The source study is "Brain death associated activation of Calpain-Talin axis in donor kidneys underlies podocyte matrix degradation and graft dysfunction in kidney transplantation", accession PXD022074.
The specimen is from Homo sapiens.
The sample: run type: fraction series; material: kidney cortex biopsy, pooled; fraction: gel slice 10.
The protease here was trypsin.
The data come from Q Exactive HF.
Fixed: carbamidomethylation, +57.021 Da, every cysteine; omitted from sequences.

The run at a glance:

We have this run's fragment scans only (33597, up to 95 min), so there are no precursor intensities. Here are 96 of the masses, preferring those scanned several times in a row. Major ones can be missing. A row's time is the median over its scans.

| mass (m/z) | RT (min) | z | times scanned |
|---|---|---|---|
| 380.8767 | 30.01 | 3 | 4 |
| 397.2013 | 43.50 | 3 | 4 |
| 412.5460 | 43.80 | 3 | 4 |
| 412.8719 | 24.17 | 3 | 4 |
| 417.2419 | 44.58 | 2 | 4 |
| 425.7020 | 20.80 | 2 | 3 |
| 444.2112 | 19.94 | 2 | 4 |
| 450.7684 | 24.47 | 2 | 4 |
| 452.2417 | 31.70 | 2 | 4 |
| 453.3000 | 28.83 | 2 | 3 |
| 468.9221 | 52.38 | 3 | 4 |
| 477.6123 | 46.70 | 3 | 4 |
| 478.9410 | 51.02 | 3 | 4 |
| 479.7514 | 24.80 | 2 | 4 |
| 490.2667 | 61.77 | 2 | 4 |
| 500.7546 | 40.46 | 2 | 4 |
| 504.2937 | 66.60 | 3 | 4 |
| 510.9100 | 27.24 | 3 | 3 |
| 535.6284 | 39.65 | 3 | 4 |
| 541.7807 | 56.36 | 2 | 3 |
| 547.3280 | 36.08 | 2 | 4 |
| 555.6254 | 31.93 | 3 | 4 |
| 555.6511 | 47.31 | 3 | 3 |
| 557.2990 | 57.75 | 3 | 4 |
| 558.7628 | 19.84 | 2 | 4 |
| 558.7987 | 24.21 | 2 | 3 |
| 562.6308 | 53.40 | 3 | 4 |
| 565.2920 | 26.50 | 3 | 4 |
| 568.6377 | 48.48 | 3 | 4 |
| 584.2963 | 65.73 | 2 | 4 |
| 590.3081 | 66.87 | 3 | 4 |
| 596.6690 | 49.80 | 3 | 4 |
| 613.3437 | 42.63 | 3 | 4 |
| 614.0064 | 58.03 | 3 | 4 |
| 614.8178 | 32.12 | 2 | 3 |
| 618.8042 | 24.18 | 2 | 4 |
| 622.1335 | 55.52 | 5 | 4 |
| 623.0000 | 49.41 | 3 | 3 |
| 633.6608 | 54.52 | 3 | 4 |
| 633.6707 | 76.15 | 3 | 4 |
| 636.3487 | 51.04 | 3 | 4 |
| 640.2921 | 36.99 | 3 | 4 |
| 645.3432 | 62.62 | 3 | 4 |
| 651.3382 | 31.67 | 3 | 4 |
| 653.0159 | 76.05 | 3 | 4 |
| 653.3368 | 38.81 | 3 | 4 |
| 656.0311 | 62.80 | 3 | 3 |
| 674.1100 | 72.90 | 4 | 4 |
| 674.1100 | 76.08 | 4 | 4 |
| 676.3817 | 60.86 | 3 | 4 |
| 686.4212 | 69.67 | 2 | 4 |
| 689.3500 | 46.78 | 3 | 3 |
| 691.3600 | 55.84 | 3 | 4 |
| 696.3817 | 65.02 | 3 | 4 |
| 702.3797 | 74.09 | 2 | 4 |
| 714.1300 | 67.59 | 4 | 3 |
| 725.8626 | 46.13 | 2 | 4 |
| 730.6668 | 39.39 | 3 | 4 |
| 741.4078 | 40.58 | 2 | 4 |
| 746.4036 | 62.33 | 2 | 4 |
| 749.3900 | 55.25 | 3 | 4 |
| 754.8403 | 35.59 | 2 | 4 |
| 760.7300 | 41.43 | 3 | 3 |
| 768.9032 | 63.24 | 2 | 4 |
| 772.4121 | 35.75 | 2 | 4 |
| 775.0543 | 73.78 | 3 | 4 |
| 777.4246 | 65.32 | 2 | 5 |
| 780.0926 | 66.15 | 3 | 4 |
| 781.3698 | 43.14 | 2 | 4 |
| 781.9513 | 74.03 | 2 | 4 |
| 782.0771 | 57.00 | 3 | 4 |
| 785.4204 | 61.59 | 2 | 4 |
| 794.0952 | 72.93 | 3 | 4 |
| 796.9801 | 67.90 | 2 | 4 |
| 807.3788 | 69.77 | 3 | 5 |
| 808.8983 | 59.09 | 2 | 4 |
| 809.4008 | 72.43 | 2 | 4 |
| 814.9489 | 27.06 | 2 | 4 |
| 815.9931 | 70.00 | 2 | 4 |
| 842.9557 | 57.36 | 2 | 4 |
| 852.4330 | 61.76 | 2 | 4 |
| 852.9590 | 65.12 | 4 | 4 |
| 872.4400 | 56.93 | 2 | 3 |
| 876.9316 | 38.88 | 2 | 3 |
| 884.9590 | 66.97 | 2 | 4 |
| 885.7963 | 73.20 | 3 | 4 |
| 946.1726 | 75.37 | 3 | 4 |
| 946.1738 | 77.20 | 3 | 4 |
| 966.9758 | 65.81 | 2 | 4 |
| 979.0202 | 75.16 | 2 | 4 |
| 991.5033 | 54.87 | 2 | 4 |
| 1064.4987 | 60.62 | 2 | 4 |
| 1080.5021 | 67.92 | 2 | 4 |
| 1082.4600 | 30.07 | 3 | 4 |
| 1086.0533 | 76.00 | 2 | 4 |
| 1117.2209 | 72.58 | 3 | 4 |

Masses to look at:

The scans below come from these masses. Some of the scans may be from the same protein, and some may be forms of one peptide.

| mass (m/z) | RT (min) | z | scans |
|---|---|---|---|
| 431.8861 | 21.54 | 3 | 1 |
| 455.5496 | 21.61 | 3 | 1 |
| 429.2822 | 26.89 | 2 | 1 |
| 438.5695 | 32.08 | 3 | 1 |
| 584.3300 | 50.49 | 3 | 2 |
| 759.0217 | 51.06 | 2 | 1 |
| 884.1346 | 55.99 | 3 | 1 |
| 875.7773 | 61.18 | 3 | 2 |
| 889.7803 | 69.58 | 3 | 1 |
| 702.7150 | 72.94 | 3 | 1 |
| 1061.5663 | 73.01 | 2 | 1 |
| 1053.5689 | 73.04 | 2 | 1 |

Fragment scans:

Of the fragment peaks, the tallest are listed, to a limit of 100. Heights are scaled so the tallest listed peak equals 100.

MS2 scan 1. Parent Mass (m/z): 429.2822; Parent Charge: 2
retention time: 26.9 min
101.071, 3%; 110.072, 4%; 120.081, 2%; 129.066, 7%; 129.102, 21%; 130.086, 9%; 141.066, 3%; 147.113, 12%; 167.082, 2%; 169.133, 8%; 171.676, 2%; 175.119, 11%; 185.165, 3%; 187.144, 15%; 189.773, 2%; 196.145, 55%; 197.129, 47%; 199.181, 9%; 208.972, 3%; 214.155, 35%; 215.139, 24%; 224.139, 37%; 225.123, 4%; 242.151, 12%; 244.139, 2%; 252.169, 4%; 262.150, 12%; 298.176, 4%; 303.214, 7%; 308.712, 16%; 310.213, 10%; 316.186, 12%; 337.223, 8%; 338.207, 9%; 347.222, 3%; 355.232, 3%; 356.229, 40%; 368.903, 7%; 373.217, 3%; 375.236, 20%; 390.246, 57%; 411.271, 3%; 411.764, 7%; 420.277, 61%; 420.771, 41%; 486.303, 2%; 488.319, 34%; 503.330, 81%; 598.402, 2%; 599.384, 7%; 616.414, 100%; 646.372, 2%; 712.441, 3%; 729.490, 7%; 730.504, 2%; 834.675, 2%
Call: QLLLSRK, probability 95%
Assignments:
* 101.071 = a(1)
* 129.102 = y(1)-H2O
* 130.086 = y(1)-NH3
* 147.113 = y(1)
* 214.155 = a(2)
* 224.139 = b(2)-H2O
* 225.123 = b(2)-NH3
* 242.151 = b(2)
* 244.139 = internal SR
* 252.169 = y(4)++
* 303.214 = y(2)
* 308.712 = y(5)++
* 337.223 = b(3)-H2O
* 338.207 = b(3)-NH3
* 347.222 = b(6)-H2O++
* 355.232 = b(3)
* 356.229 = b(6)++
* 373.217 = y(3)-NH3
* 390.246 = y(3)
* 420.277 = parent-H2O++
* 420.771 = parent-NH3++
* 486.303 = y(4)-NH3
* 503.330 = y(4)
* 598.402 = y(5)-H2O
* 599.384 = y(5)-NH3
* 616.414 = y(5)

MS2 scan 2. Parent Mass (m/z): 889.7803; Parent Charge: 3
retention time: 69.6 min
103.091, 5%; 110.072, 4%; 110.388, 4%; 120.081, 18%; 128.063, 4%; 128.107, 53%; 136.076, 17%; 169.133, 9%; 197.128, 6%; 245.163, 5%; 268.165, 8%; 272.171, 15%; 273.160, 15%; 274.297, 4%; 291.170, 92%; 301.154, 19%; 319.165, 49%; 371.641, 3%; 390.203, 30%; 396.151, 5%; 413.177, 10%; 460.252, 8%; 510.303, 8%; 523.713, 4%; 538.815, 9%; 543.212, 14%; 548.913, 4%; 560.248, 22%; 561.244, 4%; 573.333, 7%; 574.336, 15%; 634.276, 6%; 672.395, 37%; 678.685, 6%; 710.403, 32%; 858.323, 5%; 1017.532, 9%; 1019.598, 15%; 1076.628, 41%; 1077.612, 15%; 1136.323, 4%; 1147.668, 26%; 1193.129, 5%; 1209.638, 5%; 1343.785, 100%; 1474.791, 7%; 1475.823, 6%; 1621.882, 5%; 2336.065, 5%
Call: (ac)-IYAEDPSNNFMPVAGPLVHLSTPR, probability 85% or something unlisted, probability 15%
Assignments:
* 110.072 = Imm-H
* 120.081 = Imm-F
* 128.107 = a(1)
* 136.076 = Imm-Y
* 169.133 = internal PV-CO
* 197.128 = internal PV
* 268.165 = internal PVA
* 272.171 = y(2)
* 291.170 = a(2)
* 301.154 = b(2)-H2O
* 319.165 = b(2)
* 390.203 = b(3)
* 413.177 = internal PSNN
* 460.252 = y(4)
* 510.303 = y(9)++
* 538.815 = y(10)++
* 560.248 = internal PSNNF
* 573.333 = y(5)
* 574.336 = y(11)++
* 634.276 = b(5)
* 672.395 = y(13)++
* 710.403 = y(6)
* 1017.532 = y(19)++
* 1019.598 = y(9)
* 1076.628 = y(10)
* 1147.668 = y(11)
* 1343.785 = y(13)
* 1474.791 = y(14)
* 1621.882 = y(15)

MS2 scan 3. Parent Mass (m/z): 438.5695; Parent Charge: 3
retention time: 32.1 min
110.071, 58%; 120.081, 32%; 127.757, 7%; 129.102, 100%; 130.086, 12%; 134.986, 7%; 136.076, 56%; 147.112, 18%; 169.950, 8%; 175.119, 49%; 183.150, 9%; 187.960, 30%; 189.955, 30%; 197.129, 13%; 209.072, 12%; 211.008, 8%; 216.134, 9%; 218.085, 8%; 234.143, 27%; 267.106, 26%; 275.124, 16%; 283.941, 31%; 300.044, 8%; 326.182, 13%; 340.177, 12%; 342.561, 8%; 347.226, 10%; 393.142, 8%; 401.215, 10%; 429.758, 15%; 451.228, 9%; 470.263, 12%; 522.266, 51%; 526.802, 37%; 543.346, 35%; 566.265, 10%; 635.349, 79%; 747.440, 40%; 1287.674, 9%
Call: HEGNKIIAFER, probability 99%
Assignments:
* 110.071 = Imm-H
* 120.081 = Imm-F
* 175.119 = y(1)
* 267.106 = b(2)
* 275.124 = b(5)-NH3++
* 340.177 = b(6)++
* 429.758 = y(7)-H2O++
* 451.228 = y(3)
* 522.266 = y(4)
* 566.265 = b(5)
* 635.349 = y(5)

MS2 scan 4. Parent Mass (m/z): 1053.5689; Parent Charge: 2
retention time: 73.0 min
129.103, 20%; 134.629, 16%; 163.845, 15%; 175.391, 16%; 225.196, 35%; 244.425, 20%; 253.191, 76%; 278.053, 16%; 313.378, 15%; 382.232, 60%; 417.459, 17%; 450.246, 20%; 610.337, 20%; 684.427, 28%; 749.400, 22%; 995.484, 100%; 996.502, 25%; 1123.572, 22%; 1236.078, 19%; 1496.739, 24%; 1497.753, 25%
Call: (+26)-LLEIDPYLKPYAVDFQR, probability 40% or something unlisted, probability 60%
Assignments:
* 225.196 = a(2)
* 253.191 = b(2)
* 382.232 = b(3)
* 450.246 = y(3)
* 610.337 = b(5)
* 995.484 = y(8)
* 1123.572 = y(9)

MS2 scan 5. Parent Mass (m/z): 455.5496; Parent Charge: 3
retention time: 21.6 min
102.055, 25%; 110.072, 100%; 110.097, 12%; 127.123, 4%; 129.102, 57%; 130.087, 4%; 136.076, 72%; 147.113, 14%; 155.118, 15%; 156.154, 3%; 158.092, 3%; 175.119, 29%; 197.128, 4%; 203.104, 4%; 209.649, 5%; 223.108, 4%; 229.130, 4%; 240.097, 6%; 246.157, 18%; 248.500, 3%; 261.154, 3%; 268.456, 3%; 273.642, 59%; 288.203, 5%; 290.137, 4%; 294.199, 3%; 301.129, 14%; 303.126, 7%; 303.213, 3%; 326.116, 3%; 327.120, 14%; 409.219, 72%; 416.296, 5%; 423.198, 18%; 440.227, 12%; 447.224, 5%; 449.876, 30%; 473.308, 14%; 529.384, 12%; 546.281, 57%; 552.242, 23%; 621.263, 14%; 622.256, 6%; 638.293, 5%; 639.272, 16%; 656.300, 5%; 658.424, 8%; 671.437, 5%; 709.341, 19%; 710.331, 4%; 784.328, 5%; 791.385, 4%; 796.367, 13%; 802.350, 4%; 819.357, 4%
Call: (+26)-KGNNESYHYAR, probability 75% or something unlisted, probability 25%
Assignments:
* 102.055 = Imm-E
* 110.072 = Imm-H
* 127.123 = a(1)
* 136.076 = Imm-Y
* 155.118 = b(1)
* 158.092 = y(1)-NH3
* 175.119 = y(1)
* 229.130 = y(2)-NH3
* 246.157 = y(2)
* 273.642 = y(4)++
* 301.129 = internal YH
* 409.219 = y(3)
* 423.198 = b(4)-NH3
* 440.227 = b(4)
* 449.876 = parent-NH3+++
* 546.281 = y(4)
* 552.242 = b(5)-NH3
* 638.293 = b(6)-H2O
* 639.272 = b(6)-NH3
* 656.300 = b(6)
* 709.341 = y(5)
* 796.367 = y(6)
* 819.357 = b(7)

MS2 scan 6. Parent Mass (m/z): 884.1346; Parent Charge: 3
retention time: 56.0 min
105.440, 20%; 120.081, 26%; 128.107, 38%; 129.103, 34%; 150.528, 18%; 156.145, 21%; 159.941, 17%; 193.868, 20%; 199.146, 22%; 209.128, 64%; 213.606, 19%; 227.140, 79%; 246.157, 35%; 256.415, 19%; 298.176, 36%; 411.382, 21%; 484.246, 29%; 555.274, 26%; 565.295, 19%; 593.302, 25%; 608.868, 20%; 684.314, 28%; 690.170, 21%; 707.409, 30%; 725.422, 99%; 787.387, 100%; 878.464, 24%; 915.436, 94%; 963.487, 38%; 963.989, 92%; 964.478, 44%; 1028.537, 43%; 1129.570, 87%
Call: (ac)-IAAGEKIPLSQEEITLQGHAFEAR, probability 40% or something unlisted, probability 60%
Assignments:
* 120.081 = Imm-F
* 128.107 = a(1)
* 199.146 = a(2)
* 209.128 = b(2)-H2O
* 227.140 = b(2)
* 246.157 = y(2)
* 298.176 = b(3)
* 484.246 = b(5)
* 565.295 = y(10)++
* 593.302 = y(5)
* 707.409 = b(7)-H2O
* 725.422 = b(7)
* 787.387 = y(7)
* 878.464 = parent-NH3+++
* 915.436 = y(8)
* 963.487 = y(17)++
* 1028.537 = y(9)
* 1129.570 = y(10)

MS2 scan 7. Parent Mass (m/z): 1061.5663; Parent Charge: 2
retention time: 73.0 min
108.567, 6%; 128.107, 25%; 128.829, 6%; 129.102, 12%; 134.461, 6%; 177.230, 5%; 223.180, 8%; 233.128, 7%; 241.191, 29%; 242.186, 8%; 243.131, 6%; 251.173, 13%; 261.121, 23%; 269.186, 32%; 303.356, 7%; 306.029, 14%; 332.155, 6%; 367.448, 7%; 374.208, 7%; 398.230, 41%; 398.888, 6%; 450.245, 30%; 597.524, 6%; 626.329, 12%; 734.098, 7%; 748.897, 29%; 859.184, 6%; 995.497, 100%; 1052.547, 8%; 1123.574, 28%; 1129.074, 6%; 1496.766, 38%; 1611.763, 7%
Call: (ac)-LLEIDPYLKPYAVDFQR, probability 35% or something unlisted, probability 65%
Assignments:
* 128.107 = a(1)
* 233.128 = internal PY-CO
* 241.191 = a(2)
* 242.186 = internal LK
* 243.131 = internal LE
* 251.173 = b(2)-H2O
* 261.121 = internal PY
* 269.186 = b(2)
* 374.208 = internal PYL
* 398.230 = b(3)
* 450.245 = y(3)
* 626.329 = b(5)
* 748.897 = y(12)++
* 995.497 = y(8)
* 1052.547 = parent-H2O++
* 1123.574 = y(9)
* 1496.766 = y(12)

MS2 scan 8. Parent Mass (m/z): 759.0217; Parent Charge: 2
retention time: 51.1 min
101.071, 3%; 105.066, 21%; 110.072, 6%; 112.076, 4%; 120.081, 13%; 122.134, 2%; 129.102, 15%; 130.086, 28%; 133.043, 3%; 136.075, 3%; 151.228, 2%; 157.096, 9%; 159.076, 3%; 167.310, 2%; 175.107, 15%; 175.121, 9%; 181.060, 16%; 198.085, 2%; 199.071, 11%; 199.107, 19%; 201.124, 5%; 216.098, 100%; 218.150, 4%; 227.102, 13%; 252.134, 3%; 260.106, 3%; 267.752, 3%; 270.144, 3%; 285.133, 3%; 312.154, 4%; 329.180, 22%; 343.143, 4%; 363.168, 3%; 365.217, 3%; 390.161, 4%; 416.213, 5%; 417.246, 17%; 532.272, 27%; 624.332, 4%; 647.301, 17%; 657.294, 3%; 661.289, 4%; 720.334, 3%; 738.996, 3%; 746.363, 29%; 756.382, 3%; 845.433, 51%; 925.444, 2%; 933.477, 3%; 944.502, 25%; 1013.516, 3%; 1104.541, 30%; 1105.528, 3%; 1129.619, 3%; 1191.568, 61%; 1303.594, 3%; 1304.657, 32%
Call: unassigned

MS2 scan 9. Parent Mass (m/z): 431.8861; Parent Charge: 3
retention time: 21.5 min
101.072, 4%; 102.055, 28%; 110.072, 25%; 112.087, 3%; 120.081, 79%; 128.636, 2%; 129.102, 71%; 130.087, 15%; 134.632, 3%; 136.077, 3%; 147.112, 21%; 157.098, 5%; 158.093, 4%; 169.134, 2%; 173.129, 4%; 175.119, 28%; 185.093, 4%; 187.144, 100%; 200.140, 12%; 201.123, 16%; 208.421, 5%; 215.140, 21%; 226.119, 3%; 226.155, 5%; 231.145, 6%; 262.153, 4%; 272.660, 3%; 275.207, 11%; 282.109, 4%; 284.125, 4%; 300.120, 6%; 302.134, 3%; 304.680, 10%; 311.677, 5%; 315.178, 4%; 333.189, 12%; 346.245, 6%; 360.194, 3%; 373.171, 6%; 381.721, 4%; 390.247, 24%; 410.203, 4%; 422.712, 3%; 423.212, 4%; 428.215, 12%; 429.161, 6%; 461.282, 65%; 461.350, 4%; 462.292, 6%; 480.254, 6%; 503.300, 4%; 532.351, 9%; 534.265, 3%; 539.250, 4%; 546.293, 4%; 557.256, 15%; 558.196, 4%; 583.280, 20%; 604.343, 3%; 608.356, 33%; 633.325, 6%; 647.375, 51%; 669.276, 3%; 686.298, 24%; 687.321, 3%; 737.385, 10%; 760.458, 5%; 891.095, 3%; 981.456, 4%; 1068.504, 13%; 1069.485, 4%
Call: KPSDEEFASRK, probability 99%
Assignments:
* 102.055 = Imm-E
* 112.087 = Imm-R-NH3
* 120.081 = Imm-F
* 129.102 = y(1)-H2O
* 130.087 = y(1)-NH3
* 147.112 = y(1)
* 157.098 = b(3)++
* 185.093 = internal PS
* 226.155 = b(2)
* 231.145 = y(4)++
* 282.109 = internal PSD-H2O
* 300.120 = internal PSD
* 304.680 = y(5)++
* 315.178 = internal ASR
* 360.194 = y(6)-H2O++
* 390.247 = y(3)
* 410.203 = b(4)-H2O
* 428.215 = b(4)
* 429.161 = internal PSDE
* 461.282 = y(4)
* 539.250 = b(5)-H2O
* 557.256 = b(5)
* 583.280 = y(10)++
* 608.356 = y(5)
* 669.276 = b(6)-NH3
* 686.298 = b(6)
* 737.385 = y(6)
* 981.456 = y(8)
* 1068.504 = y(9)

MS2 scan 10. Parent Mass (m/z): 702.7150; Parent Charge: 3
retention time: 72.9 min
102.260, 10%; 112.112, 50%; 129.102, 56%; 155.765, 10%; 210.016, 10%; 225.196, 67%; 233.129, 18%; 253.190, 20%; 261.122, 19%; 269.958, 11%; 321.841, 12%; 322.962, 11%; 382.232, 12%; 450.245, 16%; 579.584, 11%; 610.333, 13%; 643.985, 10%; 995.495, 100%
Call: (+26)-LLEIDPYLKPYAVDFQR, probability 40% or something unlisted, probability 60%
Assignments:
* 112.112 = a(1)
* 225.196 = a(2)
* 233.129 = internal PY-CO
* 253.190 = b(2)
* 261.122 = internal PY
* 382.232 = b(3)
* 450.245 = y(3)
* 995.495 = y(8)

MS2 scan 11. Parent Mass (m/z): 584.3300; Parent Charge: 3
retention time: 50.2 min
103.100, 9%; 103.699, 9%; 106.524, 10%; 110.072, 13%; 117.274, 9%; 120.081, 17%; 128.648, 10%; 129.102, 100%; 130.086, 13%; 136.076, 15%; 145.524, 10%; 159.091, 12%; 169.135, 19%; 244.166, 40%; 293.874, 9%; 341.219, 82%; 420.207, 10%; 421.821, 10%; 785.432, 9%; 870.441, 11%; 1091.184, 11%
Call: KLDYGKWELYIPPK at M+1, probability 60% or something unlisted, probability 40%
Assignments:
* 129.102 = y(1)-H2O
* 130.086 = y(1)-NH3
* 136.076 = Imm-Y
* 159.091 = Imm-W
* 244.166 = y(2)
* 341.219 = y(3)

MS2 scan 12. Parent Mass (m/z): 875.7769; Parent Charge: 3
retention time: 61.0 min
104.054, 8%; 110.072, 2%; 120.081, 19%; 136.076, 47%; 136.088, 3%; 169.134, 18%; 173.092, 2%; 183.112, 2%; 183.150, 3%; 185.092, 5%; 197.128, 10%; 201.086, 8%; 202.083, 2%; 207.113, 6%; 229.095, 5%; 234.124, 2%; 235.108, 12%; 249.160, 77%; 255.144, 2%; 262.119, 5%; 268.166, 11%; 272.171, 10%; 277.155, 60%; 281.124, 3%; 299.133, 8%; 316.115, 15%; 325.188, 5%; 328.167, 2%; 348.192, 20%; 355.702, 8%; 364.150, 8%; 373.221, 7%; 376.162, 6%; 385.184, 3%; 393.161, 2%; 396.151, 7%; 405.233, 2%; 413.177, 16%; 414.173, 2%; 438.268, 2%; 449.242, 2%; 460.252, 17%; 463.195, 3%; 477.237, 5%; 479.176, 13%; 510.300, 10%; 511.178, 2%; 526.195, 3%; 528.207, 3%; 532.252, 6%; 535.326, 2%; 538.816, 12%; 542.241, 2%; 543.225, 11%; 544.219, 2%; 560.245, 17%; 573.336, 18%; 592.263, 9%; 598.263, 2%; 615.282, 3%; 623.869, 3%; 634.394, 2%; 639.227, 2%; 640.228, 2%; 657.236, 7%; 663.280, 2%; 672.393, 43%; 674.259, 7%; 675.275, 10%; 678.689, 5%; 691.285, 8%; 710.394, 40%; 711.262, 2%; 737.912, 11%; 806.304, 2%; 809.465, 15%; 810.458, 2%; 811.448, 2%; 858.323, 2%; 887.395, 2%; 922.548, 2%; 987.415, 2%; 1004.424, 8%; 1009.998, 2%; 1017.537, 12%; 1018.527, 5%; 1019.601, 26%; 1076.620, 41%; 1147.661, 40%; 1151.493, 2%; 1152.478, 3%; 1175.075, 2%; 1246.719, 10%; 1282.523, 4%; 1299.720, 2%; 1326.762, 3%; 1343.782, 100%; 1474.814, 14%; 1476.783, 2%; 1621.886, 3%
Relative to scan 2, the neutral mass is about 42.01 Da lighter. Recurring here: scan 2's y(10), y(10)++, y(11), y(13), y(13)++, y(14), y(15) and y(19)++. Shifted by that mass: scan 2's b(2) to 277.155, b(3) to 348.192, b(5) to 592.263.
Call: IYAEDPSNNFMPVAGPLVHLSTPR, probability 99%
Assignments:
* 104.054 = Imm-M
* 110.072 = Imm-H
* 120.081 = Imm-F
* 136.076 = Imm-Y
* 169.134 = internal PV-CO
* 173.092 = internal AE-CO
* 185.092 = internal PS
* 197.128 = internal PV
* 201.086 = internal AE
* 202.083 = internal SN
* 207.113 = internal YA-CO
* 229.095 = internal NN
* 234.124 = internal NF-CO
* 235.108 = internal YA
* 249.160 = a(2)
* 255.144 = y(2)-NH3
* 262.119 = internal NF
* 268.166 = internal PVA
* 272.171 = y(2)
* 277.155 = b(2)
* 281.124 = internal PSN-H2O
* 299.133 = internal PSN
* 316.115 = internal AED
* 325.188 = internal PVAG
* 328.167 = internal MPV
* 348.192 = b(3)
* 355.702 = y(6)++
* 364.150 = internal YAE
* 373.221 = y(3)
* 376.162 = internal NNF
* 393.161 = internal NFM
* 405.233 = y(7)++
* 413.177 = internal PSNN
* 449.242 = a(4)
* 460.252 = y(4)
* 463.195 = internal SNNF
* 477.237 = b(4)
* 479.176 = internal YAED
* 510.300 = y(9)++
* 535.326 = internal PVAGPL
* 538.816 = y(10)++
* 560.245 = internal PSNNF
* 573.336 = y(5)
* 592.263 = b(5)
* 623.869 = y(12)++
* 672.393 = y(13)++
* 691.285 = internal PSNNFM
* 710.394 = y(6)
* 737.912 = y(14)++
* 809.465 = y(7)
* 811.448 = y(15)++
* 922.548 = y(8)
* 987.415 = b(9)-NH3
* 1004.424 = b(9)
* 1017.537 = y(19)++
* 1019.601 = y(9)
* 1076.620 = y(10)
* 1147.661 = y(11)
* 1151.493 = b(10)
* 1175.075 = y(22)++
* 1246.719 = y(12)
* 1326.762 = y(13)-NH3
* 1343.782 = y(13)
* 1474.814 = y(14)
* 1621.886 = y(15)

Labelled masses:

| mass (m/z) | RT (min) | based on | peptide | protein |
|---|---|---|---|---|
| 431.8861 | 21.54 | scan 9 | KPSDEEFASRK | ARHGEF7 |
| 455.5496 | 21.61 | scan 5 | (+26)-KGNNESYHYAR (uncertain) | GBE1, if the peptide is right |
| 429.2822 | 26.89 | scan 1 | QLLLSRK | MCCC1 (or a close relative) |
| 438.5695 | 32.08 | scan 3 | HEGNKIIAFER | GBE1 |
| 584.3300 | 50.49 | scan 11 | KLDYGKWELYIPPK at M+1 (uncertain) | GBE1, if the peptide is right |
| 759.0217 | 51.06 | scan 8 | not assigned | - |
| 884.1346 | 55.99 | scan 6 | (ac)-IAAGEKIPLSQEEITLQGHAFEAR (only a guess) | MCCC1, if the peptide is right |
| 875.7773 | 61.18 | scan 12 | IYAEDPSNNFMPVAGPLVHLSTPR | MCCC1 |
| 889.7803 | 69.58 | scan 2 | (ac)-IYAEDPSNNFMPVAGPLVHLSTPR | MCCC1 |
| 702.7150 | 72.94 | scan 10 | (+26)-LLEIDPYLKPYAVDFQR (only a guess) | GBE1, if the peptide is right |
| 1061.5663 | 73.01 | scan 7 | (ac)-LLEIDPYLKPYAVDFQR (only a guess) | GBE1, if the peptide is right |
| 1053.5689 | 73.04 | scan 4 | (+26)-LLEIDPYLKPYAVDFQR (only a guess) | GBE1, if the peptide is right |

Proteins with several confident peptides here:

- Scans 1, 2 and 12: 2 peptides of Methylcrotonoyl-CoA carboxylase subunit alpha, mitochondrial (MCCC1, Q96RQ3). These scans cover residues 386-409 and 495-501 of its 725 residues. 1 of the peptides could also come from a close relative. Scan 6 may belong here too.